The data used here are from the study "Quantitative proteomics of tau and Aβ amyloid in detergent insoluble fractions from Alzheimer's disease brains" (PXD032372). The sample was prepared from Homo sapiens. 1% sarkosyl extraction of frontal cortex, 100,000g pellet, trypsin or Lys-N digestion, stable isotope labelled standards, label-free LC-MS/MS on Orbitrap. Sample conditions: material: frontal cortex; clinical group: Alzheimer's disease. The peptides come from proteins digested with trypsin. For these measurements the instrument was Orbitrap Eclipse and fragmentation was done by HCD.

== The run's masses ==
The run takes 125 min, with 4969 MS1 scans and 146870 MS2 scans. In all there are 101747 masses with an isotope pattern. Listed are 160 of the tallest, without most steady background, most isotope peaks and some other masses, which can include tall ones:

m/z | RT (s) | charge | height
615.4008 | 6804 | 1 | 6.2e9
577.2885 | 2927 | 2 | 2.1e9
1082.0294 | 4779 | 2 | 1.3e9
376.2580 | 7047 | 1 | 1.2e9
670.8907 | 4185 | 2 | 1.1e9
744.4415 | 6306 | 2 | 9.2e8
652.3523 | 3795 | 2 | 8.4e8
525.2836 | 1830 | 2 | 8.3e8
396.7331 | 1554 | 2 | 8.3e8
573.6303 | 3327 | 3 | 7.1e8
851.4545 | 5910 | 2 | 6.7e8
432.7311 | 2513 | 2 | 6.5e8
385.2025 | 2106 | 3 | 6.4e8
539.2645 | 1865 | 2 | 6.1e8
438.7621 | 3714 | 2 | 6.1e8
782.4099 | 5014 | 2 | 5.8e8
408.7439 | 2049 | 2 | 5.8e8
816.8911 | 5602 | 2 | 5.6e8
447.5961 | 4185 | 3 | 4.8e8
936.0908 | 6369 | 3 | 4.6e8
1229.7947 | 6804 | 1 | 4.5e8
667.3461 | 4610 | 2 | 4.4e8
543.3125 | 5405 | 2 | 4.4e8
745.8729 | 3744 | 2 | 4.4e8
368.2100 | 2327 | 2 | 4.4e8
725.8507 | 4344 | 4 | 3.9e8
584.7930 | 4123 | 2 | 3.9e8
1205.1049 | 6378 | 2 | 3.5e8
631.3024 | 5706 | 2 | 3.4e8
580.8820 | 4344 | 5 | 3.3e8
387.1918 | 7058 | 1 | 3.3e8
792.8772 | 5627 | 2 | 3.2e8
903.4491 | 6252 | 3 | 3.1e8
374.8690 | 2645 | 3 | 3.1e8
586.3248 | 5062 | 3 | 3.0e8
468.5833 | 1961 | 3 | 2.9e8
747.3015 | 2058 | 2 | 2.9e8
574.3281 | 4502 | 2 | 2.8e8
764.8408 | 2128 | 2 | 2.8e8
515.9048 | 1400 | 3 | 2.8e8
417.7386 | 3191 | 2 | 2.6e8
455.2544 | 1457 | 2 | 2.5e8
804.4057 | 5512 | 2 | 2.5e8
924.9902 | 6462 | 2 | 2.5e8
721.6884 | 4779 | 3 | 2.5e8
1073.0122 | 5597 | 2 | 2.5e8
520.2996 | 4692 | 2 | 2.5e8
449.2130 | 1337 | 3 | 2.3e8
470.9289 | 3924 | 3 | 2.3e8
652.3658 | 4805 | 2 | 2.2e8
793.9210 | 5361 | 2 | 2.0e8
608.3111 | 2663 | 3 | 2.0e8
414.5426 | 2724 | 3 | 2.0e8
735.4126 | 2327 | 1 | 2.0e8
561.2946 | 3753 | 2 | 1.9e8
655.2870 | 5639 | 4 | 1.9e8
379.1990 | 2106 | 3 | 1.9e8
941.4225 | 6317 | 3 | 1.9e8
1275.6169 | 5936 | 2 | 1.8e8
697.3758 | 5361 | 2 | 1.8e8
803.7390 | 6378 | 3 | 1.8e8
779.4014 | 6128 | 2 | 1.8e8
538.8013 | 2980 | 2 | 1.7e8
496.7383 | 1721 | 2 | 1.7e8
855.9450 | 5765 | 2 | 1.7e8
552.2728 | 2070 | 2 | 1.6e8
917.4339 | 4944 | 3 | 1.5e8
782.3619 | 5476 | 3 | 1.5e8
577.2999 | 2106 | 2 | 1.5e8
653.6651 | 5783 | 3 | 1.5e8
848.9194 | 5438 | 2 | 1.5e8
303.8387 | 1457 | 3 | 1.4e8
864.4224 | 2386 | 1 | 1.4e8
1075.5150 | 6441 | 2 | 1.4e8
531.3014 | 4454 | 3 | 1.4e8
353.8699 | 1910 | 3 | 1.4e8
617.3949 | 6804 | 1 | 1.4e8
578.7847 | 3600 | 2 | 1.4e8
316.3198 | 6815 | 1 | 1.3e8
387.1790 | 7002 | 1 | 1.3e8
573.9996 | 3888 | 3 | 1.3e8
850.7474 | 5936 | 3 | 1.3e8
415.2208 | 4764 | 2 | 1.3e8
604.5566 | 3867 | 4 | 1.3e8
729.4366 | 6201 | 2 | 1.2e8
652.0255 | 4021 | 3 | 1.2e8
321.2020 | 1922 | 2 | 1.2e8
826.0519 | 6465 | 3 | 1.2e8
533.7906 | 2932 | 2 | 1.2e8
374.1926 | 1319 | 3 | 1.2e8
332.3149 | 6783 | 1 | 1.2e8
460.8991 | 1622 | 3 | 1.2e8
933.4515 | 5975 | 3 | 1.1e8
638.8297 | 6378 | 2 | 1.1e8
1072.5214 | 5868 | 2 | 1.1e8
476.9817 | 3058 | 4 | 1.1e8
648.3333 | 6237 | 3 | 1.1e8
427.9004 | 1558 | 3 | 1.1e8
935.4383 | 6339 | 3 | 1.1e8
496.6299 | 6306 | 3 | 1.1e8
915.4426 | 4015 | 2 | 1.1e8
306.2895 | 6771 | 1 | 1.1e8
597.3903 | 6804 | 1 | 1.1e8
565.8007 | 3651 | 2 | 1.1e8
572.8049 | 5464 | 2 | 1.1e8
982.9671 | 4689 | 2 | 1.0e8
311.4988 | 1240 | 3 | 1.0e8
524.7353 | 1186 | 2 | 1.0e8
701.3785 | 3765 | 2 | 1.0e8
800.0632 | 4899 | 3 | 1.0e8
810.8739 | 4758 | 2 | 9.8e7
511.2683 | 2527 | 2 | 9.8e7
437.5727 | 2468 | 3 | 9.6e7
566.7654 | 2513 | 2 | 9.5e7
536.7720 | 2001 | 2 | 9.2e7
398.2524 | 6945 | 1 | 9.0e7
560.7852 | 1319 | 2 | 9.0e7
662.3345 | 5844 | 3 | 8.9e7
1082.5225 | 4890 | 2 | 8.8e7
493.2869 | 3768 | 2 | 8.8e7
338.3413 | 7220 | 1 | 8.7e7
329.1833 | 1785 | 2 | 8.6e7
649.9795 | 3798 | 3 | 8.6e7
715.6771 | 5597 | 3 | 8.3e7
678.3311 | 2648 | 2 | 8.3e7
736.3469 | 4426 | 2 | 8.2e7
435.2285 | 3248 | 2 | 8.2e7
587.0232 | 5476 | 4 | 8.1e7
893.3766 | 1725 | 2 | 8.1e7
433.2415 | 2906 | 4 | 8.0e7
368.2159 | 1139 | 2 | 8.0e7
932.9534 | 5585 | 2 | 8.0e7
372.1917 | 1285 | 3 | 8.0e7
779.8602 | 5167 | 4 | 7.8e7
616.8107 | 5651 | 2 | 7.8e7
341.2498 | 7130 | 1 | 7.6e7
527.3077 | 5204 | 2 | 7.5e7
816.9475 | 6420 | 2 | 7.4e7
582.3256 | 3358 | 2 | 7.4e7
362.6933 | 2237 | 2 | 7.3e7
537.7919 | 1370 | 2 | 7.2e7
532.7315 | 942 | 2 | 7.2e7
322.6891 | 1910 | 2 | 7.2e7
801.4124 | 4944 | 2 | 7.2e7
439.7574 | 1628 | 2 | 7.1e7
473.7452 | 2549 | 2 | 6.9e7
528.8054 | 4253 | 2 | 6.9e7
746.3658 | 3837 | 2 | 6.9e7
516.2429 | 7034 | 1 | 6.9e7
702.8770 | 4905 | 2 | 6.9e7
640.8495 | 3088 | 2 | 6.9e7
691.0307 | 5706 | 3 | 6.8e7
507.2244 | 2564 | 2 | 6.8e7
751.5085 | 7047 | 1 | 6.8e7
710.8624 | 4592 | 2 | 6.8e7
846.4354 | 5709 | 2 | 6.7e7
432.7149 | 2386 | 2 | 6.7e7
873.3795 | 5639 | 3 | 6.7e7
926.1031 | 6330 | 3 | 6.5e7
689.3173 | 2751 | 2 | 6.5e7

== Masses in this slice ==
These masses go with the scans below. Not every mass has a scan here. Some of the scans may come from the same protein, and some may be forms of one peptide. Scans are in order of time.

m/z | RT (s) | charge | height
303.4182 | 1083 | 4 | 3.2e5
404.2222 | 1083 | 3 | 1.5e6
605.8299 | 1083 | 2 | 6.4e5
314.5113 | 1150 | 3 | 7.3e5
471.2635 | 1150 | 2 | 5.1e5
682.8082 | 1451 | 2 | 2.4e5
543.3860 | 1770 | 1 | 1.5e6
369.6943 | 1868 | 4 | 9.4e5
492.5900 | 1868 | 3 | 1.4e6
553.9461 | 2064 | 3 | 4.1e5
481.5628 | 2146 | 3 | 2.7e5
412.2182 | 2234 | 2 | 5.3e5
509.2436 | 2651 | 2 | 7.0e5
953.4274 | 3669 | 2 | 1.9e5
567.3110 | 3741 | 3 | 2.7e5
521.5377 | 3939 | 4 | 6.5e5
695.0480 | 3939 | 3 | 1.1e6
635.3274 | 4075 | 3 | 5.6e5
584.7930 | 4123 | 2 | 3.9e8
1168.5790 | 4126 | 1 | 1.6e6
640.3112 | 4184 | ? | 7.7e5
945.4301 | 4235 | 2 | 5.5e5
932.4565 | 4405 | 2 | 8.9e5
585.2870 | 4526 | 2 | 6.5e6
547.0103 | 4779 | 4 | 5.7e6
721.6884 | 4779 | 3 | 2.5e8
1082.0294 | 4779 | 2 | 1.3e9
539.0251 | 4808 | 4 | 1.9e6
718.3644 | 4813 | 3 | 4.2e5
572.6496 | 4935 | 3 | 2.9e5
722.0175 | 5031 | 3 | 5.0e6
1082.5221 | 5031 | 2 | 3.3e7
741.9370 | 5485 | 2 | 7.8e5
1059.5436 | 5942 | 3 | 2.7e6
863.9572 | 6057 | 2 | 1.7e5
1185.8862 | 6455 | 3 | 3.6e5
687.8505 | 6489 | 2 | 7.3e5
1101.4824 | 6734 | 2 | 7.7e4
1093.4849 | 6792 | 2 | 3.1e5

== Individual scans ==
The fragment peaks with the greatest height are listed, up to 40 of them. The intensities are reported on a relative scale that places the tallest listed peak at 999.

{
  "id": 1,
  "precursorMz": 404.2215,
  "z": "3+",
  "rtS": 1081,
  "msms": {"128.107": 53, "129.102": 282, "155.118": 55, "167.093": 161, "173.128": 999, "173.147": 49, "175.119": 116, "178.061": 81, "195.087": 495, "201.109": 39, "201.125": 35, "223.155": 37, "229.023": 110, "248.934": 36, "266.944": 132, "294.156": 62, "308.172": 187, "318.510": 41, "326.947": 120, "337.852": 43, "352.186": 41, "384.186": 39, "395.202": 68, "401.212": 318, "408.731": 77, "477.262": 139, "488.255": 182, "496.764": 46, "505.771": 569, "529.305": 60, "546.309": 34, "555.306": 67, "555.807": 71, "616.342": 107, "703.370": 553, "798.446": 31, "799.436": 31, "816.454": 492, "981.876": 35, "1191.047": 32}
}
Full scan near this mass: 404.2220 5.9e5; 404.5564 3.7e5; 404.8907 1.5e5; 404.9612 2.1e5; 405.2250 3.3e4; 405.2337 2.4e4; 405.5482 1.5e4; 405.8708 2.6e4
Peptide: TVGHLSSKPER (confidence 99%)
Protein: Phosphatidylinositol 4-phosphate 5-kinase type-1 gamma (PIP5K1C, O60331)
Labelled peaks:
173.128: a2+
505.771: y9++
703.370: y6+
195.087: GH internal
816.454: y7+
401.212: y3+
308.172: GHL internal
167.093: GH-CO internal
477.262: y8++
175.119: y1+
616.342: y5+
408.731: y7++
555.807: y10++ iso1
395.202: b4+
555.306: y10++
294.156: VGH internal
529.305: y4+
496.764: y9-H2O++
352.186: y6++
318.510: y8+++
384.186: y3-NH3+
201.109: y3++
201.125: b2+
546.309: y10-H2O++
799.436: y7-NH3+
798.446: y7-H2O+

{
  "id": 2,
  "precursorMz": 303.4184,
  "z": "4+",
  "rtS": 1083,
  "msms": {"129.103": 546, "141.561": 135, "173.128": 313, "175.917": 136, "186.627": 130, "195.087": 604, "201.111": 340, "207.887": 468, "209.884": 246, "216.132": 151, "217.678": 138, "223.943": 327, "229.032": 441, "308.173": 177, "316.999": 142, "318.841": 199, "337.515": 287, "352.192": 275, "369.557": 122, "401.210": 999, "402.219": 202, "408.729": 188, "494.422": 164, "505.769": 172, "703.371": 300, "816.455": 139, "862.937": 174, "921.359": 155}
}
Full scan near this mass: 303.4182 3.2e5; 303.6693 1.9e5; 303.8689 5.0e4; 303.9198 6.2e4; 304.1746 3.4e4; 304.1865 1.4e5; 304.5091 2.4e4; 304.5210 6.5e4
The same neutral mass as scan 1, in a different charge state and at about the same time. The peaks in common include that scan's y3+, y3++, y6+, y6++, y7+, y7++ and y9++.
Peptide: TVGHLSSKPER (confidence 75%)
Protein: Phosphatidylinositol 4-phosphate 5-kinase type-1 gamma (PIP5K1C, O60331), if the peptide is right
Labelled peaks:
401.210: y3+
201.111: y3++
173.128: a2+
703.371: y6+
337.515: y9+++
352.192: y6++
408.729: y7++
308.173: GHL internal
505.769: y9++
816.455: y7+

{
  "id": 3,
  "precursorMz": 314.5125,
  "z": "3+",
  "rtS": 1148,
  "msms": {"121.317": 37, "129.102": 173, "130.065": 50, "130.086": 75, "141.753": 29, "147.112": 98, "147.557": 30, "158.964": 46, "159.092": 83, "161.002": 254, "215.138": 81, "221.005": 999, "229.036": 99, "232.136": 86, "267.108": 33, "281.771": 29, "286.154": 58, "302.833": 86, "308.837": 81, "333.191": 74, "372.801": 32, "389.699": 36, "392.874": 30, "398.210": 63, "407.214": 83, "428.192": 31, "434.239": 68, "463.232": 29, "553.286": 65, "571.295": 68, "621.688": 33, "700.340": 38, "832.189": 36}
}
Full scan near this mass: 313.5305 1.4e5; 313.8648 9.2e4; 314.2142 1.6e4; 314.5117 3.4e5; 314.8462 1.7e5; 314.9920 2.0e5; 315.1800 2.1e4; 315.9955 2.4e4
Peptide: KLEHTWK (confidence 99%)
Protein: Phosphatidylinositol 4-phosphate 5-kinase type-1 gamma (PIP5K1C, O60331)
Labelled peaks:
129.102: y1-H2O+
147.112: y1+
407.214: y6++
159.092: imm W
308.837: p-NH3+++
130.086: y1-NH3+
333.191: y2+
571.295: y4+
434.239: y3+
553.286: y4-H2O+
398.210: b6++
286.154: y4++
700.340: y5+
389.699: b6-NH3++

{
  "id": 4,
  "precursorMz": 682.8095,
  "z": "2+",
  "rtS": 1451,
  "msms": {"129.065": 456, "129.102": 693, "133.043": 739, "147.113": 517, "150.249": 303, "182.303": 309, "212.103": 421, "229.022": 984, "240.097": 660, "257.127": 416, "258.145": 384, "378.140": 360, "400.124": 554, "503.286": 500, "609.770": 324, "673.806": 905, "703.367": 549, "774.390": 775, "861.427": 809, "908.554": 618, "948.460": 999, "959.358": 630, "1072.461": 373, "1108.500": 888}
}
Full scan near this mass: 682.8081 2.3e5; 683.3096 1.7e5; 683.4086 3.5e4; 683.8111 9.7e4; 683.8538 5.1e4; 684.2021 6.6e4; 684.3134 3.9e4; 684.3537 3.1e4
Peptide: QQC[+57.0215]SSAAEDLQK (confidence 99%)
Protein: EVI5-like protein (EVI5L, Q96CN4)
Labelled peaks:
948.460: y9+
673.806: p-H2O++
1108.500: y10+
861.427: y8+
774.390: y7+
133.043: imm C(cam)
129.102: y1-H2O+
240.097: b2-NH3+
959.358: b9-H2O+
400.124: b3-NH3+
703.367: y6+
147.113: y1+
503.286: y4+
257.127: b2+
258.145: y2-NH3+
609.770: y11-H2O++

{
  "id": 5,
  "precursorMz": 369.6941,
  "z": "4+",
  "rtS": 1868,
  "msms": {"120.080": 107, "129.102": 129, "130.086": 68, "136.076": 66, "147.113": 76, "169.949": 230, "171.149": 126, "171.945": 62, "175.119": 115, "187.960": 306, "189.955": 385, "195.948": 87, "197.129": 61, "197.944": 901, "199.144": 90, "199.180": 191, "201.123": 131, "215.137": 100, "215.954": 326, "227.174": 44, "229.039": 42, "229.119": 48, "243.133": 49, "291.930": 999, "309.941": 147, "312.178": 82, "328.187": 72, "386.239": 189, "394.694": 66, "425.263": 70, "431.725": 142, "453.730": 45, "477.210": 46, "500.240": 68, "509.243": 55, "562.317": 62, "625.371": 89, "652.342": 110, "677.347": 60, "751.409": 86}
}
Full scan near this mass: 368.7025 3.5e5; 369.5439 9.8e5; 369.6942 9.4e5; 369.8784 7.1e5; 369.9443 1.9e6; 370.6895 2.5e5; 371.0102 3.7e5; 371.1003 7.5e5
Peptide: VVELETQDHIHR (confidence 90%)
Protein: EVI5-like protein (EVI5L, Q96CN4)
Labelled peaks:
171.149: a2+
175.119: y1+
199.144: b2+
312.178: y2+
328.187: b3+
425.263: y3+
394.694: y6-NH3++
562.317: y4+
677.347: y5+
509.243: y8-H2O++
453.730: y7++

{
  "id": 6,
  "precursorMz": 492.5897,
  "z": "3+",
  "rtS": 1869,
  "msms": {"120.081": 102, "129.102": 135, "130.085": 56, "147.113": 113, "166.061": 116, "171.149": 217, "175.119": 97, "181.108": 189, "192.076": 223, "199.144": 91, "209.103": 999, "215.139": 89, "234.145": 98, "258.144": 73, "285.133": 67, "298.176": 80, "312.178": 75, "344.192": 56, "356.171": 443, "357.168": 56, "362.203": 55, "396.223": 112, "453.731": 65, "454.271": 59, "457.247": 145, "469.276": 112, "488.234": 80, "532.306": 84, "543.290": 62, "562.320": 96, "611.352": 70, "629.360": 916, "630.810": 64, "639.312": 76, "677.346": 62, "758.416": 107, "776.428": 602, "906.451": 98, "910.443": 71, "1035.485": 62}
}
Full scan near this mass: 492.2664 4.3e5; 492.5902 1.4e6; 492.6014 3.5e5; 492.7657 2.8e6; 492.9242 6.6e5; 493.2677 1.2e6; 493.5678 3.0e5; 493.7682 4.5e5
The same neutral mass as scan 5, in a different charge state and at about the same time. Shared peaks include that scan's b2+, y1+, y2+, y4+, y5+ and y7++.
Peptide: VVELETQDHIHR (confidence 99%)
Protein: EVI5-like protein (EVI5L, Q96CN4)
Labelled peaks:
171.149: a2+
906.451: y7+
175.119: y1+
562.320: y4+
199.144: b2+
639.312: y10++
312.178: y2+
453.731: y7++
1035.485: y8+
677.346: y5+
Apparently also in the isolation window: AHFPGLQSK, 2+, precursor 492.77. Ions: y1+ 147.113, b2+ 209.103, y2+ 234.145, b3+ 356.171, y3+ 362.203, y5+ 532.306, y6+ 629.360, y7+ 776.428

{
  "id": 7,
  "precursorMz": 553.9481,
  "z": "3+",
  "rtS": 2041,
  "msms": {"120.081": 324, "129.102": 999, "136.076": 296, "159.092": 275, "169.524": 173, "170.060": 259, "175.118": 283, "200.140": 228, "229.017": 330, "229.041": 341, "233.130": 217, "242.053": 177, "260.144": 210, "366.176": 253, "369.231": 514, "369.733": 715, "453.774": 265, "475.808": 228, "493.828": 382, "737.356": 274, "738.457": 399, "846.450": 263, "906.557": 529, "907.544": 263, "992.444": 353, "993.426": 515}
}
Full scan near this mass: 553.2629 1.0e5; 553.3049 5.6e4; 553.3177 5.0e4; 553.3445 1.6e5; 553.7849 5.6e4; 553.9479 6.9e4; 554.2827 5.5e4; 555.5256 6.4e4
Peptide: not identified

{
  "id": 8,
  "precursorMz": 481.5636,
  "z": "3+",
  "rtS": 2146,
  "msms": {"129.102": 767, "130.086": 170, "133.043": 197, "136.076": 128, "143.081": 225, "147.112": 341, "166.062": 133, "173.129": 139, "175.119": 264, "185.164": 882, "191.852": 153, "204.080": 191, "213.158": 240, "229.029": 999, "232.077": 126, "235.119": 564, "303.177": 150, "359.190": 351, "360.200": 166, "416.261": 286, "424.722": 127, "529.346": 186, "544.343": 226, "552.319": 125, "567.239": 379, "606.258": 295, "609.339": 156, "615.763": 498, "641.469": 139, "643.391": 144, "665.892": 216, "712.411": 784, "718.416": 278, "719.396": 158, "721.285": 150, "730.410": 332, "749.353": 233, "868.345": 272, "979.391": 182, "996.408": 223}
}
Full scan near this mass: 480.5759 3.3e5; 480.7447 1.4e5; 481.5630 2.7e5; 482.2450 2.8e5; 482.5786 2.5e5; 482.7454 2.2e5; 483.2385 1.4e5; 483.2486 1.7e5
Peptide: VIPHQFDSC[+57.0215]PDK (confidence 99%)
Protein: EVI5-like protein (EVI5L, Q96CN4)
Labelled peaks:
185.164: a2+
129.102: y1-H2O+
615.763: y10++
567.239: y9++
359.190: y3+
147.112: y1+
606.258: y5+
868.345: y7+
213.158: b2+
996.408: y8+
133.043: imm C(cam)
979.391: y8-NH3+
130.086: y1-NH3+
721.285: y6+

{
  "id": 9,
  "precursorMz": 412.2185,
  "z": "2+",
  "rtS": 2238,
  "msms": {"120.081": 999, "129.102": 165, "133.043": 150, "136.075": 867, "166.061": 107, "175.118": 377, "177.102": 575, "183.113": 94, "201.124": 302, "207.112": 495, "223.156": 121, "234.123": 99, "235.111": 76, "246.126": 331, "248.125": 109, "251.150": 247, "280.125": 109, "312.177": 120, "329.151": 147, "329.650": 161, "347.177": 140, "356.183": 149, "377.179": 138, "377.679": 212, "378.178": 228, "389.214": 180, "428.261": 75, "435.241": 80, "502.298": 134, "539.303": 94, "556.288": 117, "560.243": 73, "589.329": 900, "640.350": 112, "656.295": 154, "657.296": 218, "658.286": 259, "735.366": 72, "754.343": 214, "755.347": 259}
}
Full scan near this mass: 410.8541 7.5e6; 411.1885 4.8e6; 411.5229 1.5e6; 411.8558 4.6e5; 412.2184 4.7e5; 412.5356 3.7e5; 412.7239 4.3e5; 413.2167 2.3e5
Peptide: AYSLVDR (confidence 95%)
Protein: EVI5-like protein (EVI5L, Q96CN4) (or a close relative)
Labelled peaks:
589.329: y5+
136.075: imm Y
207.112: a2+
175.118: y1+
389.214: y3+
502.298: y4+
735.366: y6-NH3+

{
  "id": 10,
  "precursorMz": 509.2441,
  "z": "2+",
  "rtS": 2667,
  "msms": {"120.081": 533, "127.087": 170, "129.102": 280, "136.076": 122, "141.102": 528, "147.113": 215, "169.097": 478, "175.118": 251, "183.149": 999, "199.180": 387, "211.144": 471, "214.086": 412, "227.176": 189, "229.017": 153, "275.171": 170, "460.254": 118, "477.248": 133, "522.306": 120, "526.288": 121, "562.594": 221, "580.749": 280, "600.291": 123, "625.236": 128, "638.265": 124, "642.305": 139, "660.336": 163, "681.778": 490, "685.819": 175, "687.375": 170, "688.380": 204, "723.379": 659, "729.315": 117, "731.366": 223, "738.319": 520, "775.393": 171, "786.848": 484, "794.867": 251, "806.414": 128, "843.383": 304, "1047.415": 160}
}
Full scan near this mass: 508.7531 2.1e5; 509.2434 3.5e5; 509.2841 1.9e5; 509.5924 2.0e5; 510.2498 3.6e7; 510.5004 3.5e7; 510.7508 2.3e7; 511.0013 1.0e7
Peptide: FM[+15.9949]SNTVFR (confidence 90%)
Protein: Phosphatidylinositol 4-phosphate 5-kinase type-1 gamma (PIP5K1C, O60331)
Labelled peaks:
723.379: y6+
120.081: imm F
843.383: b7+
175.118: y1+
477.248: p-CH4SO++
806.414: y7-CH4SO+
522.306: y4+

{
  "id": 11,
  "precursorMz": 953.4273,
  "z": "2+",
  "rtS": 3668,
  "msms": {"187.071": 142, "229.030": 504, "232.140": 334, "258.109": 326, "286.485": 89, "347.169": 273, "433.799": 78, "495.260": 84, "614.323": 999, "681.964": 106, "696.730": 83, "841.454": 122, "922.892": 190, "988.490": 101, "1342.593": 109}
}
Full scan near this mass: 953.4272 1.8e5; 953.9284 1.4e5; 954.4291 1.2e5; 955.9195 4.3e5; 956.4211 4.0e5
Peptide: GEAIESDDTM[+15.9949]GGIPAVN[+0.9840]GR (confidence 90%)
Protein: Phosphatidylinositol 4-phosphate 5-kinase type-1 gamma (PIP5K1C, O60331)
Labelled peaks:
614.323: y6+
232.140: y2+
258.109: b3+
347.169: y3+
187.071: b2+
841.454: y9+
988.490: y10+

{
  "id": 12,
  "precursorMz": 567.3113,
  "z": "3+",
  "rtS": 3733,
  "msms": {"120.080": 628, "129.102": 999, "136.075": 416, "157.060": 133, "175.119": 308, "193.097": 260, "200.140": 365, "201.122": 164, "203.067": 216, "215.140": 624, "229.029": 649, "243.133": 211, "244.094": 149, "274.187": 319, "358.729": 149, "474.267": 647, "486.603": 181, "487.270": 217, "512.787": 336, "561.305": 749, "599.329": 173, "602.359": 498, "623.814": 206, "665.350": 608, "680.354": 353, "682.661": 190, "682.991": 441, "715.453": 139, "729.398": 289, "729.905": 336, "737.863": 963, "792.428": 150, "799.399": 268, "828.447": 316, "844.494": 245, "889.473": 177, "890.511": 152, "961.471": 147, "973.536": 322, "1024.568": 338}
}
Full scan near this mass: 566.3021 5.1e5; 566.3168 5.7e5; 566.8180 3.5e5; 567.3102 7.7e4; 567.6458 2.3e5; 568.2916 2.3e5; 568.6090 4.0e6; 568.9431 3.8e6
Peptide: ELKDQIEELKAEVR (confidence 99%)
Protein: EVI5-like protein (EVI5L, Q96CN4)
Labelled peaks:
561.305: p-H2O+++
474.267: y4+
215.140: a2+
665.350: y11++
602.359: y5+
729.905: y12++ iso1
973.536: y8+
274.187: y2+
175.119: y1+
729.398: y12++
844.494: y7+
487.270: y8++
243.133: b2+
486.603: y12+++
599.329: y10-NH3++
715.453: y6+

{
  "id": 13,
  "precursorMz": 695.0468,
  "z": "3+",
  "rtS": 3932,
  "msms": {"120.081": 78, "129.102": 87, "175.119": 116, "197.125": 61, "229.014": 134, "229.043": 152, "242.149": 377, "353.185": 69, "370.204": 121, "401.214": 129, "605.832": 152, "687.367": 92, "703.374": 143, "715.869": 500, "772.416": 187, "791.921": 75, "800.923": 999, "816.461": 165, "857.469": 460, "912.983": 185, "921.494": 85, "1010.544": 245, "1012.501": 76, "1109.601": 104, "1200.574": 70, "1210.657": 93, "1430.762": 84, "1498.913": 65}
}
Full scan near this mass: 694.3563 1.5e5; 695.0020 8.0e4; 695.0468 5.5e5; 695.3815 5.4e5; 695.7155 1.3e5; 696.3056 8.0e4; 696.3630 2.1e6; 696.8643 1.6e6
Relative to scan 1, the neutral mass is about 872.48 Da heavier. Shared peaks include scan 1's y1+, y3+, y6+ and y7+.
Peptide: GAIQLGIGYTVGHLSSKPER (confidence 99%)
Protein: Phosphatidylinositol 4-phosphate 5-kinase type-1 gamma (PIP5K1C, O60331)
Labelled peaks:
800.923: y15++
715.869: y13++
857.469: y16++
242.149: b3+
1010.544: y9+
772.416: y14++
912.983: y17-NH3++
816.461: y7+
605.832: y11++
703.374: y6+
401.214: y3+
370.204: b4+
175.119: y1+
1109.601: y10+
1210.657: y11+
687.367: y12++
921.494: y17++
1430.762: y13+
791.921: y15-H2O++
353.185: b4-NH3+

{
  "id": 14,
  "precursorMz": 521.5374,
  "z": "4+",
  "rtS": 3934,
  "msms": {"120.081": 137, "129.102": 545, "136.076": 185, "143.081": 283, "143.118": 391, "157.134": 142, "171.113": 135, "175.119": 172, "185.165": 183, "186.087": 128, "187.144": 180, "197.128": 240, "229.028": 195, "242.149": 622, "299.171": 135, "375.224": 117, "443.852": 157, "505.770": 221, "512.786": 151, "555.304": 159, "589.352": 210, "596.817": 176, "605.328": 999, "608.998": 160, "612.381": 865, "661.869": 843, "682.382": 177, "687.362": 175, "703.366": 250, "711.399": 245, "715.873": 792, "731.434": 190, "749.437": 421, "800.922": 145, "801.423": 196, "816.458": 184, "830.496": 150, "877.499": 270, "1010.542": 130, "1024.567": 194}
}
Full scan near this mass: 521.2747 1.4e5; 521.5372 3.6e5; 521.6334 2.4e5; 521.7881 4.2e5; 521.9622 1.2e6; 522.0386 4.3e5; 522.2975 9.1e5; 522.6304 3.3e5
Same neutral mass as scan 13, at another charge and at about the same time. Shared peaks include scan 13's b3+, y1+, y6+, y7+, y9+, y12++, y13++ and y15++.
Peptide: GAIQLGIGYTVGHLSSKPER (confidence 90%)
Protein: Phosphatidylinositol 4-phosphate 5-kinase type-1 gamma (PIP5K1C, O60331)
Labelled peaks:
715.873: y13++
242.149: b3+
703.366: y6+
505.770: y9++
801.423: y15++ iso1
136.076: imm Y
816.458: y7+
682.382: b14-NH3++
596.817: y11-H2O++
687.362: y12++
175.119: y1+
555.304: y10++
800.922: y15++
299.171: QLG internal
1010.542: y9+

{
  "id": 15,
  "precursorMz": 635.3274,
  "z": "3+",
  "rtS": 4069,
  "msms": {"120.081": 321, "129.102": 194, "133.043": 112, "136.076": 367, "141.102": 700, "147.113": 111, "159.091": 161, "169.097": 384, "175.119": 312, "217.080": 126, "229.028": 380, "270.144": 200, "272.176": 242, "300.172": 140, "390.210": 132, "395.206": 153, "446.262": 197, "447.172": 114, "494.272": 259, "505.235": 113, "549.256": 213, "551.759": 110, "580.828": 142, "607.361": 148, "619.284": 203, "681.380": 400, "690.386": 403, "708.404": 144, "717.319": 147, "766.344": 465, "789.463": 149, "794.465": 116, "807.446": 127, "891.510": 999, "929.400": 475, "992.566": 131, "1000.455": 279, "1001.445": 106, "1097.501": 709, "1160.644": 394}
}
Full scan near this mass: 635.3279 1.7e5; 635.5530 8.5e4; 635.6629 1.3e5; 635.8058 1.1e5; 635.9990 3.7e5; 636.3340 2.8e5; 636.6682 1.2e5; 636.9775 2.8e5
Peptide: VHSAVITVPAYFNDSQR (confidence 99%)
Protein: Heat shock-related 70 kDa protein 2 (HSPA2, P54652)
Labelled peaks:
1097.501: y9+
141.102: PA-CO internal
929.400: y7+
766.344: y6+
690.386: b7-H2O+
169.097: PA internal
136.076: imm Y
120.081: imm F
175.119: y1+
1000.455: y8+
494.272: b5+
549.256: y9++
619.284: y5+
395.206: b4+
789.463: b8-H2O+
607.361: b6+
708.404: b7+
390.210: y3+
505.235: y4+

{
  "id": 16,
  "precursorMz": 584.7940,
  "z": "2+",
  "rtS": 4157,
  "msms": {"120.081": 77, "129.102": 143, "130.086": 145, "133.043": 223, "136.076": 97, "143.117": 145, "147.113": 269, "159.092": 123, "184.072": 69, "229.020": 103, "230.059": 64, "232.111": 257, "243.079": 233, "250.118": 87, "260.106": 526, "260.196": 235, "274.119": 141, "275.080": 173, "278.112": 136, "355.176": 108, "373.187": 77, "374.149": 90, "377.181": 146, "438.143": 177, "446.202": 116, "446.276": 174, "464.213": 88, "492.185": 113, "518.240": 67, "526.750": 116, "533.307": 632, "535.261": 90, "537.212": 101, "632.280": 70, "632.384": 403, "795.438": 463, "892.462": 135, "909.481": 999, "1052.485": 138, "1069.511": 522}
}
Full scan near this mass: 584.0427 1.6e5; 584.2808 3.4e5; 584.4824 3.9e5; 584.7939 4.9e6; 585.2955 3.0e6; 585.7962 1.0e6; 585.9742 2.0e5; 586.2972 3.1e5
Peptide: VC[+57.0215]NYVSWIK (confidence 99%)
Protein: Serine protease 1 (PRSS1, P00760, Bos taurus), a common contaminant
Labelled peaks:
909.481: y7+
533.307: y4+
260.106: b2+
1069.511: y8+
795.438: y6+
147.113: y1+
232.111: a2+
260.196: y2+
133.043: imm C(cam)
438.143: C[+57.0215]NY internal
446.276: y3+
275.080: C[+57.0215]N internal
377.181: NYV internal
130.086: y1-NH3+
129.102: y1-H2O+
274.119: SW internal
1052.485: y8-NH3+
278.112: NY internal
892.462: y7-NH3+
159.092: imm W
526.750: y8-NH3++
355.176: VSW-H2O internal
537.212: b4+
136.076: imm Y
535.261: y8++
374.149: b3+
464.213: NYVS internal
250.118: NY-CO internal
373.187: VSW internal

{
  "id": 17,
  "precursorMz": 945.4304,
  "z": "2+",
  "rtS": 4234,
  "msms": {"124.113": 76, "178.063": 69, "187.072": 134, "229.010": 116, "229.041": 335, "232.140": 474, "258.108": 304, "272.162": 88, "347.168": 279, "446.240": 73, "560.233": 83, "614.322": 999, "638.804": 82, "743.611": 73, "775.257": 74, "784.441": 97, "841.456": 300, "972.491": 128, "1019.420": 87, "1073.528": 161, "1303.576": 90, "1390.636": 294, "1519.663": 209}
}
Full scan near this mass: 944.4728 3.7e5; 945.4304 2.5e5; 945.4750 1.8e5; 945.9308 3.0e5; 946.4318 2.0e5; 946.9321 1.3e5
Relative to scan 11, this peptide measures about 15.99 Da lighter. Shared peaks include scan 11's b2+, b3+, y2+, y3+, y6+ and y9+. Moved by the same mass: scan 11's y10+ to 972.491.
Peptide: GEAIESDDTMGGIPAVN[+0.9840]GR (confidence 99%)
Protein: Phosphatidylinositol 4-phosphate 5-kinase type-1 gamma (PIP5K1C, O60331)
Labelled peaks:
614.322: y6+
232.140: y2+
258.108: b3+
841.456: y9+
1390.636: y14+
347.168: y3+
1519.663: y15+
1073.528: y11+
187.072: b2+
972.491: y10+
784.441: y8+
1303.576: y13+
446.240: y4+

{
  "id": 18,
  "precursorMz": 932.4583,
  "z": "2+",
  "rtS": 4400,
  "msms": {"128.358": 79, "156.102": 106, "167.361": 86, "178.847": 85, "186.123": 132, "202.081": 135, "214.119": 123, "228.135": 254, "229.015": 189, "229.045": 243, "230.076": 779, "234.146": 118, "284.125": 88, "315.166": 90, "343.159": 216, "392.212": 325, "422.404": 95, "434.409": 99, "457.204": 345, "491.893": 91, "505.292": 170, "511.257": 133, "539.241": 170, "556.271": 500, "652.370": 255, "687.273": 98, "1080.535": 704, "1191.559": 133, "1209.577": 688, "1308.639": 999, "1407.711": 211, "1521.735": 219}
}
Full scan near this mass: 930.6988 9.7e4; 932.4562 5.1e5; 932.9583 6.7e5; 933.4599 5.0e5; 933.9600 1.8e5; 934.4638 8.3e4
Peptide: DNINVVEGNEQFISASK (confidence 99%)
Protein: Serine protease 1 (PRSS1, P00760, Bos taurus), a common contaminant
Labelled peaks:
1308.639: y12+
230.076: b2+
1080.535: y10+
1209.577: y11+
556.271: b5+
457.204: b4+
392.212: y4+
652.370: y6+
228.135: NI internal
1521.735: y14+
343.159: b3+
1407.711: y13+
505.292: y5+
539.241: b5-NH3+
202.081: a2+
1191.559: y11-H2O+
186.123: NV-CO internal
214.119: NV internal
234.146: y2+
315.166: a3+

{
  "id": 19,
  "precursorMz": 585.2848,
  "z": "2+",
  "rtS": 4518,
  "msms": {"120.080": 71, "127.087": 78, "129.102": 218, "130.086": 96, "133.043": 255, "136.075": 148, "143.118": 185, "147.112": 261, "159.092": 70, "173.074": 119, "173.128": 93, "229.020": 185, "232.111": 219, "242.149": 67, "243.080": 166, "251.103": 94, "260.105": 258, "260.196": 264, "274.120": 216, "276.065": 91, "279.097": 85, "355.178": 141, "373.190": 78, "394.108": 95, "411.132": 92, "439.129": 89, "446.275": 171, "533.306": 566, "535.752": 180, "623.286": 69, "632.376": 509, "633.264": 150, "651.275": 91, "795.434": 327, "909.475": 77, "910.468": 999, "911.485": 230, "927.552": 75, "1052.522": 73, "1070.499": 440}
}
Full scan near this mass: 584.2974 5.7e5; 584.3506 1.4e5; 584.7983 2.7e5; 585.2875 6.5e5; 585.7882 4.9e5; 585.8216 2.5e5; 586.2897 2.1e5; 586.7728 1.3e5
Against scan 16, the neutral mass is about 0.98 Da heavier. The peaks in common include that scan's b2+, y1+, y2+, y3+, y4+ and y6+. Moved by the same mass, divided by the ion's charge: scan 16's y7+ to 910.468, y8+ to 1070.499, y8++ to 535.752.
Peptide: VC[+57.0215]N[+0.9840]YVSWIK (confidence 99%)
Protein: Serine protease 1 (PRSS1, P00760, Bos taurus), a common contaminant
Labelled peaks:
910.468: y7+
533.306: y4+
632.376: y5+
1070.499: y8+
795.434: y6+
260.196: y2+
147.112: y1+
260.105: b2+
133.043: imm C(cam)
232.111: a2+
129.102: y1-H2O+
274.120: SW internal
535.752: y8++
446.275: y3+
136.075: imm Y
130.086: y1-NH3+
251.103: N[+0.9840]Y-CO internal
276.065: C[+57.0215]N[+0.9840] internal
439.129: C[+57.0215]N[+0.9840]Y internal
279.097: N[+0.9840]Y internal
159.092: imm W

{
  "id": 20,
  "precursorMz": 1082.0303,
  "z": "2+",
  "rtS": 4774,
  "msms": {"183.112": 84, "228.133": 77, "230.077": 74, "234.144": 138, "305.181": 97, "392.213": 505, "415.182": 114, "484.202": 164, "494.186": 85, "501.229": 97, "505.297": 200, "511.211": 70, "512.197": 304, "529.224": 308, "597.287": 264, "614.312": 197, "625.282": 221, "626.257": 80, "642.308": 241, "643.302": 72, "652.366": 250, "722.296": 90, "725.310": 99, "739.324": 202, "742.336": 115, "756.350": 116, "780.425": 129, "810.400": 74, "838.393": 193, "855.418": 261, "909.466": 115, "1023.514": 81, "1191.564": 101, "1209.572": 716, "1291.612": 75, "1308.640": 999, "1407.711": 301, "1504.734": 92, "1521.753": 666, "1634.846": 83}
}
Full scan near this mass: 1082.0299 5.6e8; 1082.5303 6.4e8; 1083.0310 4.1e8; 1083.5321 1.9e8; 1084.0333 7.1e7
Relative to scan 18, the neutral mass is about 299.14 Da heavier. The peaks in common include that scan's y2+, y4+, y5+, y6+, y11+, y12+, y13+ and y14+. Moved by the same mass: scan 18's b2+ to 529.224 (b5+ here), b3+ to 642.308 (b6+ here), b4+ to 756.350 (b7+ here), b5+ to 855.418 (b8+ here).
Peptide: LGEDNINVVEGNEQFISASK (confidence 99%)
Protein: Serine protease 1 (PRSS1, P00760, Bos taurus), a common contaminant
Labelled peaks:
1308.640: y12+
1209.572: y11+
1521.753: y14+
392.213: y4+
529.224: b5+
512.197: b5-NH3+
1407.711: y13+
855.418: b8+
652.366: y6+
642.308: b6+
625.282: b6-NH3+
739.324: b7-NH3+
505.297: y5+
614.312: a6+
838.393: b8-NH3+
234.144: y2+
780.425: y7+
756.350: b7+
909.466: y8+
415.182: b4+
1191.564: y11-H2O+
501.229: a5+
305.181: y3+
1504.734: y14-NH3+
1634.846: y15+
1023.514: y9+
228.133: NI internal
1291.612: y12-NH3+
230.077: DN internal
511.211: b5-H2O+

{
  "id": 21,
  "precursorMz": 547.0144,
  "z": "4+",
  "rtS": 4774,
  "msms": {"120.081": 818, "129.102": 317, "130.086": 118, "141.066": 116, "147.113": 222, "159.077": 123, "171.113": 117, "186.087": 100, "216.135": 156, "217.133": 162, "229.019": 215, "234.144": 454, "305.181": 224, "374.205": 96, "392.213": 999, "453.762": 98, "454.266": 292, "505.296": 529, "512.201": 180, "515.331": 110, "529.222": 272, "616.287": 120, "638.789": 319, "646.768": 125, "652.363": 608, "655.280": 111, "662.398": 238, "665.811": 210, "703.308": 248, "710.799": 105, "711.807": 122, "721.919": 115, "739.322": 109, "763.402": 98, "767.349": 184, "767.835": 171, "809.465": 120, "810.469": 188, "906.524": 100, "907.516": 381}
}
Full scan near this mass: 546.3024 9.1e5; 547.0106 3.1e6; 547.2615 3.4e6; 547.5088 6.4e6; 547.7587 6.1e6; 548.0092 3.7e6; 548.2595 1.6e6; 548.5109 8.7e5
Against scan 20, the neutral mass is about 21.98 Da heavier. Recurring here: scan 20's b5+, y2+, y3+, y4+, y5+ and y6+.
Peptide: LGEDNINVVEGNEQFISASK with a sodium ion in place of a proton (+21.982 Da) (unlocalised) (confidence 90%)
Protein: Serine protease 1 (PRSS1, P00760, Bos taurus), a common contaminant
Labelled peaks:
392.213: y4+
120.081: imm F
652.363: y6+
505.296: y5+
234.144: y2+
129.102: y1-H2O+
529.222: b5+
305.181: y3+
147.113: y1+
665.811: y12++
512.201: b5-NH3+
216.135: y2-H2O+
159.077: SA internal
616.287: y11++
130.086: y1-NH3+
171.113: b2+
141.066: SA-H2O internal
739.322: b7-NH3+
763.402: y7-NH3+
374.205: y4-H2O+

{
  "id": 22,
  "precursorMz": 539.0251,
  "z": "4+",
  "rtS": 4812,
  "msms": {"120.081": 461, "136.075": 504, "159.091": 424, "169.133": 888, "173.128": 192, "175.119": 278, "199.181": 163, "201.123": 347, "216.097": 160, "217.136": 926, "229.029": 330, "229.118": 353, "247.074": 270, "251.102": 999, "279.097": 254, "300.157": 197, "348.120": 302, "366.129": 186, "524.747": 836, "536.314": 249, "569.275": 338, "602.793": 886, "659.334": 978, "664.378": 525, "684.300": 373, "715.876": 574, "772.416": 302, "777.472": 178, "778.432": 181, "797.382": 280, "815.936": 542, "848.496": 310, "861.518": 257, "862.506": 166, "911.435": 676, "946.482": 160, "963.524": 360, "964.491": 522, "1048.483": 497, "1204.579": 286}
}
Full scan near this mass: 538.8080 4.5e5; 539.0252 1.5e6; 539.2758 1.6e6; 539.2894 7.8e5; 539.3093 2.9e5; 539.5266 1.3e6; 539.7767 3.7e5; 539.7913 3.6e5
Peptide: IMDYSLLLGVHNIDQHER (confidence 98%)
Protein: Phosphatidylinositol 4-phosphate 5-kinase type-1 gamma (PIP5K1C, O60331)
Labelled peaks:
251.102: YS internal
659.334: y11++
217.136: a2+
602.793: y10++
524.747: y8++
911.435: y7+
715.876: y12++
815.936: y14++
136.075: imm Y
1048.483: y8+
684.300: y5+
201.123: SL internal
569.275: y4+
348.120: DYS-H2O internal
772.416: y13++
1204.579: y10+
797.382: y6+
175.119: y1+
247.074: MD internal
279.097: DY internal
173.128: SL-CO internal
366.129: DYS internal
946.482: y16-NH3++
Apparently also in the isolation window: LDALQTFIR, 2+, precursor 538.81. Ions: b2+ 229.118, b3+ 300.157, y4+ 536.314, y5+ 664.378, y7+ 848.496, y8+ 963.524

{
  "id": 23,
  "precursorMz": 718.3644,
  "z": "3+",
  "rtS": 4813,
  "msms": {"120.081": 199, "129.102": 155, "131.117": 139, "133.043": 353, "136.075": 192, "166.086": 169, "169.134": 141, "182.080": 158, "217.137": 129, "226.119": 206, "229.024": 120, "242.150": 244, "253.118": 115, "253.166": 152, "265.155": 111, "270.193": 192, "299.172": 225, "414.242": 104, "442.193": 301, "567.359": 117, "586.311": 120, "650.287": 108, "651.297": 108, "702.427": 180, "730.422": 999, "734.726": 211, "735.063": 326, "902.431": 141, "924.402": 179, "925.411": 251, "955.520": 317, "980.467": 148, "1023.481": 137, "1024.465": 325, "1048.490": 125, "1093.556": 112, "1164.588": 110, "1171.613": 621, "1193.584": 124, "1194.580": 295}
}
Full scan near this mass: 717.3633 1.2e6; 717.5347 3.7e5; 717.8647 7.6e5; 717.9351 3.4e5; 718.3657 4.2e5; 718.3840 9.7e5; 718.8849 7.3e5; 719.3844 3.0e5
Peptide: IMDYSLLLGVHNIDQHER (confidence 60%)
Protein: Phosphatidylinositol 4-phosphate 5-kinase type-1 gamma (PIP5K1C, O60331), if the peptide is right
Labelled peaks:
136.075: imm Y
217.137: a2+
1048.490: y8+

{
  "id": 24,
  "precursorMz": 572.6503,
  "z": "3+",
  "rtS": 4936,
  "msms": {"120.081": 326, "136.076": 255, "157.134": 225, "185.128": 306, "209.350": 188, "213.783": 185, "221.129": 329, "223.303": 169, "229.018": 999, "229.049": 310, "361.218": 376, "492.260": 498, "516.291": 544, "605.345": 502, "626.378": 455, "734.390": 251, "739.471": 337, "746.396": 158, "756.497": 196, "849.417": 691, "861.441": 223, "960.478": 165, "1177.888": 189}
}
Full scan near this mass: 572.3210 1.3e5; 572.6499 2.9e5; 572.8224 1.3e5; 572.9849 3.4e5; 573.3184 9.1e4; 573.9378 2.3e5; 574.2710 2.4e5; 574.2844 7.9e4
Peptide: KLVVGELQDELMSVR (confidence 99%)
Protein: EVI5-like protein (EVI5L, Q96CN4)
Labelled peaks:
849.417: y7+
605.345: y5+
492.260: y4+
626.378: b6+
361.218: y3+
739.471: b7+
734.390: y6+

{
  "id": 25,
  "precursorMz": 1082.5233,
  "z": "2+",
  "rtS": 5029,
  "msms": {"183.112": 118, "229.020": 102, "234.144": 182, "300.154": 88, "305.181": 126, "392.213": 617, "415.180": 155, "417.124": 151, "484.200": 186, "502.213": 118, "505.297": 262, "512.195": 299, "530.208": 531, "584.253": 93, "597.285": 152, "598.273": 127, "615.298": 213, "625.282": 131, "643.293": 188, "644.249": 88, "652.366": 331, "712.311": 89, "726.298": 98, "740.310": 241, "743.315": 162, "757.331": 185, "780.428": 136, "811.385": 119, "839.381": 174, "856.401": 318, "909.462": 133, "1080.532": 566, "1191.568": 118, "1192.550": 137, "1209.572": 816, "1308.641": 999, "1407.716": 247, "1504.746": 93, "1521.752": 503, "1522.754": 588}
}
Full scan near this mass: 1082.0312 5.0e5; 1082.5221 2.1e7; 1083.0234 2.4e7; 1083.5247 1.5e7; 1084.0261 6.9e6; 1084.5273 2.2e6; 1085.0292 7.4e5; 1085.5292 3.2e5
Relative to scan 20, the neutral mass is about 0.99 Da heavier. Shared peaks include that scan's y5+, y6+, y7+, y8+, y11+, y12+, y13+ and y14+. Shifted by that mass: scan 20's b5+ to 530.208, b6+ to 643.293, b7+ to 757.331, b8+ to 856.401.
Peptide: LGEDN[+0.9840]INVVEGNEQFISASK (confidence 99%)
Protein: Serine protease 1 (PRSS1, P00760, Bos taurus), a common contaminant
Labelled peaks:
1308.641: y12+
1209.572: y11+
392.213: y4+
1522.754: y14+ iso1
1080.532: y10+
530.208: b5+
1521.752: y14+
652.366: y6+
856.401: b8+
512.195: b5-H2O+
505.297: y5+
1407.716: y13+
740.310: b7-NH3+
615.298: a6+
643.293: b6+
757.331: b7+
234.144: y2+
839.381: b8-NH3+
415.180: b4+
417.124: GEDN[+0.9840] internal
1192.550: y11-NH3+
780.428: y7+
909.462: y8+
625.282: b6-H2O+
305.181: y3+
502.213: a5+
1191.568: y11-H2O+
300.154: b3+

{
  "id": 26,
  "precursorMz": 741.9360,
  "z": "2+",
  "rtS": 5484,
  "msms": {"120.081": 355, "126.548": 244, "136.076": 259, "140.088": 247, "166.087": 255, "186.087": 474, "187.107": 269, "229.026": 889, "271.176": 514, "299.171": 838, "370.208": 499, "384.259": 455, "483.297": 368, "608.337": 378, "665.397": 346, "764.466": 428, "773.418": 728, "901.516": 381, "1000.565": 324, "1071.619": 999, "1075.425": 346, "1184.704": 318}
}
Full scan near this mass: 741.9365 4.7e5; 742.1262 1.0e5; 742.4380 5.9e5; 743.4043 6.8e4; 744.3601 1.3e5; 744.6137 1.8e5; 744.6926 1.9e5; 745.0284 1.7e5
Peptide: GGALLAVKPLGPTAAF (confidence 90%)
Protein: Phosphatidylinositol 4-phosphate 5-kinase type-1 gamma (PIP5K1C, O60331)
Labelled peaks:
1071.619: y11+
299.171: b4+
773.418: y8+
271.176: a4+
186.087: b3+
901.516: y9+
483.297: b6+
120.081: imm F
1184.704: y12+
166.087: y1+

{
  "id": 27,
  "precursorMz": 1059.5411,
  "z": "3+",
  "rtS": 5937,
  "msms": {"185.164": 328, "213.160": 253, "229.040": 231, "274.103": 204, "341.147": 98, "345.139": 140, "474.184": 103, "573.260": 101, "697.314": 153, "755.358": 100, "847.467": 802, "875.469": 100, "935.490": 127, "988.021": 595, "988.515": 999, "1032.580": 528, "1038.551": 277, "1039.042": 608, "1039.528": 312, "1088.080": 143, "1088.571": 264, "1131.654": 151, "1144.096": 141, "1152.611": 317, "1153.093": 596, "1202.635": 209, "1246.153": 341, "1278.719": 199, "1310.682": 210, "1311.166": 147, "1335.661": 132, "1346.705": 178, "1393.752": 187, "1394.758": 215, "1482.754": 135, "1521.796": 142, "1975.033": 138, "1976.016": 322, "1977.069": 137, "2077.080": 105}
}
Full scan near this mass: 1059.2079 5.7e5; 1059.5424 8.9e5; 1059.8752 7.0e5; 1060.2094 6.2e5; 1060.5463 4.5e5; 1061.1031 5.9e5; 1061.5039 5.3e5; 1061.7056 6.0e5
Peptide: IVSGEAESVEVTPEN[+0.9840]LQDFVGKPVFTVER (confidence 90%)
Protein: Lon protease homolog, mitochondrial (LONP1, P36776)
Labelled peaks:
988.515: y17++
847.467: y7+
1039.042: y18++
1153.093: y20++
1032.580: y9+
1246.153: y22++
185.164: a2+
1976.016: y17+
1088.571: y19++
213.160: b2+
1394.758: y12+ iso1
1310.682: y23++
1202.635: y21++
274.103: SGE internal
1278.719: y11+
1393.752: y12+
1131.654: y10+
1521.796: y13+
1144.096: y20-H2O++
345.139: SGEA internal
1482.754: y27++
2077.080: y18+
875.469: y15++
755.358: b8-H2O+

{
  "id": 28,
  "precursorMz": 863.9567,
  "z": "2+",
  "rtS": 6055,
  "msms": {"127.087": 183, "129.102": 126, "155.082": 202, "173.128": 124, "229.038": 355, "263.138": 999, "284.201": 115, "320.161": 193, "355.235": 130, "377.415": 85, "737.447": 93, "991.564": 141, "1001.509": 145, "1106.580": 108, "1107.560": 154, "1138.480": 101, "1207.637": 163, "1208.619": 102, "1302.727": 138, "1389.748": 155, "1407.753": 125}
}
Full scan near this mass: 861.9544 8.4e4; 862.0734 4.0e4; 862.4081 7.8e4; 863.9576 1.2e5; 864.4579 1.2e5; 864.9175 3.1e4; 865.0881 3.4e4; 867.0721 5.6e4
Peptide: ALVAIGTHDLDTLSGPF (confidence 90%)
Protein: Phenylalanine--tRNA ligase beta subunit (FARSB, Q9NSD9)
Labelled peaks:
263.138: y2+
155.082: GP internal
320.161: y3+
127.087: GP-CO internal
1207.637: b12+
1389.748: b14-H2O+
991.564: b10+
1302.727: b13-H2O+
355.235: b4+
1407.753: b14+
284.201: b3+
1106.580: b11+

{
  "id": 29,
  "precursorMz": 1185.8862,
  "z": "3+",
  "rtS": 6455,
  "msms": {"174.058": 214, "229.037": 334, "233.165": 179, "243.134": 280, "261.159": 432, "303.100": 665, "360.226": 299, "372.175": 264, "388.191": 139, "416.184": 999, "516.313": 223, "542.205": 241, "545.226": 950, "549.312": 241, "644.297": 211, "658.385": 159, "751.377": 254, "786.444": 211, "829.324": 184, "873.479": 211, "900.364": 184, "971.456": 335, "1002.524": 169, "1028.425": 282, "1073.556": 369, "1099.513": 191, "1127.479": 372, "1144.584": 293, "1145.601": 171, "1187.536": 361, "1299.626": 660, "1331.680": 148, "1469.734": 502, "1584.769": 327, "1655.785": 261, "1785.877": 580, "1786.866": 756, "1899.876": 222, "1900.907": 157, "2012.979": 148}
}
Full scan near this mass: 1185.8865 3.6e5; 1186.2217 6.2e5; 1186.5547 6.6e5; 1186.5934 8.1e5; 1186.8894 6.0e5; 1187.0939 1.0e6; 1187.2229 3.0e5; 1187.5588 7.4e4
Peptide: [+42.0106]-MELEVPDEAESAEAGAVPSEAAWAAESGAAAGLAQK (confidence 90%)
Protein: Phosphatidylinositol 4-phosphate 5-kinase type-1 gamma (PIP5K1C, O60331)
Labelled peaks:
416.184: b3+
545.226: b4+
1786.866: y19+ iso1
303.100: b2+
1785.877: y19+
1073.556: y12+
1584.769: y17-NH3+
1144.584: y13+
243.134: EL internal
372.175: ELE internal
542.205: PDEAE internal
516.313: y5+
174.058: b1+
786.444: y9+
873.479: y10+
644.297: b5+
1002.524: y11+
658.385: y7+
2012.979: y22+
388.191: a3+

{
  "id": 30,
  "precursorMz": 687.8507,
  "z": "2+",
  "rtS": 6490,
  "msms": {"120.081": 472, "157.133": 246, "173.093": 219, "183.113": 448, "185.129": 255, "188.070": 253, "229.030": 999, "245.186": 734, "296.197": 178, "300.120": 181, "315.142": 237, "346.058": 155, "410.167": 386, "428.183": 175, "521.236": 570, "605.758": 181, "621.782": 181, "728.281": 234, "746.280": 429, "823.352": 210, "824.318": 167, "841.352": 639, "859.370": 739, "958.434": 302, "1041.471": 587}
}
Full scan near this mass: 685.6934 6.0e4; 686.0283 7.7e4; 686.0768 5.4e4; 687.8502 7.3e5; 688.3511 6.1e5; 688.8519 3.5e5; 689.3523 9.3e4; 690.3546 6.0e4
Peptide: DGPSAGC[+57.0215]TIVTALL (confidence 90%)
Protein: Lon protease homolog, mitochondrial (LONP1, P36776)
Labelled peaks:
859.370: b9+
245.186: y2+
841.352: b9-H2O+
1041.471: b11-H2O+
746.280: b8+
410.167: b5-H2O+
958.434: b10+
185.129: AL internal
157.133: AL-CO internal
728.281: b8-H2O+
173.093: TA internal
428.183: b5+

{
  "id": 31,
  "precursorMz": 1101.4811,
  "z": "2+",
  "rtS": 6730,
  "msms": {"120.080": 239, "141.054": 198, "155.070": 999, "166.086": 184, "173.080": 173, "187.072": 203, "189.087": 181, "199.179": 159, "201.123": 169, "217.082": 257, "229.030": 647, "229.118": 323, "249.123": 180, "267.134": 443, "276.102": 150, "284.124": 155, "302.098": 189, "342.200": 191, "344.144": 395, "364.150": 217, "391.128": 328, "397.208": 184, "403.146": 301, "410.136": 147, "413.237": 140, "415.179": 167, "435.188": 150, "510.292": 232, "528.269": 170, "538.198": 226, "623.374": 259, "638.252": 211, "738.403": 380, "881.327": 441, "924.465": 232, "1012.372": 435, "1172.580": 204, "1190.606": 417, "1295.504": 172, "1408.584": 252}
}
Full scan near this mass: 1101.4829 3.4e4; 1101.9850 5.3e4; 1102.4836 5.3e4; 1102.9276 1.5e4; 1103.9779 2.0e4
Peptide: DLDFM[+15.9949]QDMPEGLLLDADTF (confidence 99%)
Protein: Phosphatidylinositol 4-phosphate 5-kinase type-1 gamma (PIP5K1C, O60331)
Labelled peaks:
267.134: y2+
881.327: b7+
1012.372: b8+
1190.606: y11+
344.144: b3+
391.128: M[+15.9949]QD internal
229.118: b2+
403.146: DADT internal
623.374: PEGLLL internal
217.082: DT internal
1408.584: b12+
120.080: imm F
510.292: PEGLL internal
538.198: DFM[+15.9949]Q internal
364.150: y3-H2O+
638.252: b5+
1172.580: y11-H2O+
187.072: EG internal
342.200: LLD internal
302.098: DAD internal
166.086: y1+
397.208: PEGL internal
189.087: DT-CO internal
249.123: y2-H2O+
1295.504: b11+
201.123: a2+
415.179: LDAD internal
284.124: PEG internal
276.102: M[+15.9949]Q internal
435.188: y4-H2O+
410.136: DFM[+15.9949] internal
413.237: EGLL internal

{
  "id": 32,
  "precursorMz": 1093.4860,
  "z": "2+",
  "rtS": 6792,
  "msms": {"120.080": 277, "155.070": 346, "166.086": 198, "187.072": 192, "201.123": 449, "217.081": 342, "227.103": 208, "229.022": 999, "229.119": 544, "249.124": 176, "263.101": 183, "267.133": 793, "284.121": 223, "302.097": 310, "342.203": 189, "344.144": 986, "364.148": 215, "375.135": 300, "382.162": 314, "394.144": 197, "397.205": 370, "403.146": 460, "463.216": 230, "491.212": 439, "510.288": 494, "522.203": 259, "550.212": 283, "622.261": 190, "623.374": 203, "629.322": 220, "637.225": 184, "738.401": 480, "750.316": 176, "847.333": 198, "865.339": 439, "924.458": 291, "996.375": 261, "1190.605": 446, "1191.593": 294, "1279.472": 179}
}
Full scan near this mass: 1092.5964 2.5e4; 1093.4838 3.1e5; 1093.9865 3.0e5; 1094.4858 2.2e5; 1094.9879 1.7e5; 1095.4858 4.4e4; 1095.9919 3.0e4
Compared with scan 31, the neutral mass is about 15.99 Da lighter. The peaks in common include that scan's b2+, b3+, y1+, y2+ and y11+. Shifted by that mass: that scan's b5+ to 622.261, b7+ to 865.339, b8+ to 996.375.
Peptide: DLDFMQDMPEGLLLDADTF (confidence 99%)
Protein: Phosphatidylinositol 4-phosphate 5-kinase type-1 gamma (PIP5K1C, O60331)
Labelled peaks:
344.144: b3+
267.133: y2+
229.119: b2+
510.288: PEGLL internal
403.146: DADT internal
201.123: a2+
1190.605: y11+
491.212: b4+
865.339: b7+
397.205: PEGL internal
217.081: DT internal
382.162: y3+
302.097: DAD internal
375.135: MQD internal
550.212: y5-H2O+
120.080: imm F
996.375: b8+
522.203: DFMQ internal
463.216: a4+
284.121: PEG internal
364.148: y3-H2O+
227.103: PE internal
623.374: PEGLLL internal
847.333: b7-H2O+
166.086: y1+
394.144: DFM internal
187.072: EG internal
622.261: b5+
342.203: LLD internal
263.101: DF internal
1279.472: b11+
750.316: b6+
249.124: y2-H2O+

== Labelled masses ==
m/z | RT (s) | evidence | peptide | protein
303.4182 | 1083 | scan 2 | TVGHLSSKPER (uncertain) | PIP5K1C, if the peptide is right
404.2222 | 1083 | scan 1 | TVGHLSSKPER | PIP5K1C
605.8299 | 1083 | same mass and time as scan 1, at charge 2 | TVGHLSSKPER | PIP5K1C
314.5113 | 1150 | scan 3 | KLEHTWK | PIP5K1C
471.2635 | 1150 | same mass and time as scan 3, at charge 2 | KLEHTWK | PIP5K1C
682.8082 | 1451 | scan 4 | QQC[+57.0215]SSAAEDLQK | EVI5L
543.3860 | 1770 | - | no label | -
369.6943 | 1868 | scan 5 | VVELETQDHIHR | EVI5L
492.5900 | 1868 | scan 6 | VVELETQDHIHR | EVI5L
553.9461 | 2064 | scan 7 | no label | -
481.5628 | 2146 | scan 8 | VIPHQFDSC[+57.0215]PDK | EVI5L
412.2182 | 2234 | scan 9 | AYSLVDR | EVI5L (or a close relative)
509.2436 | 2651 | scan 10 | FM[+15.9949]SNTVFR | PIP5K1C
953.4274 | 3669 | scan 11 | GEAIESDDTM[+15.9949]GGIPAVN[+0.9840]GR | PIP5K1C
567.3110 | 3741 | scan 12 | ELKDQIEELKAEVR | EVI5L
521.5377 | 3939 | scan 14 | GAIQLGIGYTVGHLSSKPER | PIP5K1C
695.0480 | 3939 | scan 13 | GAIQLGIGYTVGHLSSKPER | PIP5K1C
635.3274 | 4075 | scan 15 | VHSAVITVPAYFNDSQR | HSPA2
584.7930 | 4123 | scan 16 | VC[+57.0215]NYVSWIK | PRSS1 of Bos taurus, a contaminant
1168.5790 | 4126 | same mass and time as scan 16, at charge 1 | VC[+57.0215]NYVSWIK | PRSS1 of Bos taurus, a contaminant
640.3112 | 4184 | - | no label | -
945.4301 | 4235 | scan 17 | GEAIESDDTMGGIPAVN[+0.9840]GR | PIP5K1C
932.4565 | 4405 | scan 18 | DNINVVEGNEQFISASK | PRSS1 of Bos taurus, a contaminant
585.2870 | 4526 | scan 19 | VC[+57.0215]N[+0.9840]YVSWIK | PRSS1 of Bos taurus, a contaminant
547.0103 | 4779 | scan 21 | LGEDNINVVEGNEQFISASK, carrying a sodium ion in place of a proton (+21.982 Da) at an undetermined site | PRSS1 of Bos taurus, a contaminant
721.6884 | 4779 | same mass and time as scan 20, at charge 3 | LGEDNINVVEGNEQFISASK | PRSS1 of Bos taurus, a contaminant
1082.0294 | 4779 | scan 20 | LGEDNINVVEGNEQFISASK | PRSS1 of Bos taurus, a contaminant
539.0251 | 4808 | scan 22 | IMDYSLLLGVHNIDQHER | PIP5K1C
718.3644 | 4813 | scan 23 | IMDYSLLLGVHNIDQHER (uncertain) | PIP5K1C, if the peptide is right
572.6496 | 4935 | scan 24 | KLVVGELQDELMSVR | EVI5L
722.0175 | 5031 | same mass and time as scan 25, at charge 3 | LGEDN[+0.9840]INVVEGNEQFISASK | PRSS1 of Bos taurus, a contaminant
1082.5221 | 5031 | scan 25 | LGEDN[+0.9840]INVVEGNEQFISASK | PRSS1 of Bos taurus, a contaminant
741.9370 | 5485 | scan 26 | GGALLAVKPLGPTAAF | PIP5K1C
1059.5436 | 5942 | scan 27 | IVSGEAESVEVTPEN[+0.9840]LQDFVGKPVFTVER | LONP1
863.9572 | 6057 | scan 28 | ALVAIGTHDLDTLSGPF | FARSB
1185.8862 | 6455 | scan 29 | [+42.0106]-MELEVPDEAESAEAGAVPSEAAWAAESGAAAGLAQK | PIP5K1C
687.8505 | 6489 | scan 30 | DGPSAGC[+57.0215]TIVTALL | LONP1
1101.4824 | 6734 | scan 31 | DLDFM[+15.9949]QDMPEGLLLDADTF | PIP5K1C
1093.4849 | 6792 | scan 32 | DLDFMQDMPEGLLLDADTF | PIP5K1C

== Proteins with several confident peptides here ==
- Scans 1, 3, 10, 11, 13, 14, 17, 22, 26, 29, 31 and 32: 9 peptides of Phosphatidylinositol 4-phosphate 5-kinase type-1 gamma (PIP5K1C, O60331). These scans cover residues 1-36, 81-100, 277-295, 314-331, 368-386, 408-414, 438-445 and 460-475 of its 668 residues. Scans 2 and 23 may belong here too.
- Scans 4, 5, 6, 8, 9, 12 and 24: 6 peptides of EVI5-like protein (EVI5L, Q96CN4). These scans cover residues 185-191, 334-345, 424-435, 552-566, 583-594 and 691-704 of its 794 residues. 1 of the peptides could also come from a close relative.
- Scans 16, 18, 19, 20, 21 and 25: 3 peptides of Serine protease 1 (PRSS1, P00760, Bos taurus), a common contaminant. These scans cover residues 73-92 and 232-240 of its 246 residues.
- Scans 27 and 30: 2 peptides of Lon protease homolog, mitochondrial (LONP1, P36776). These scans cover residues 727-755 and 852-865 of its 959 residues.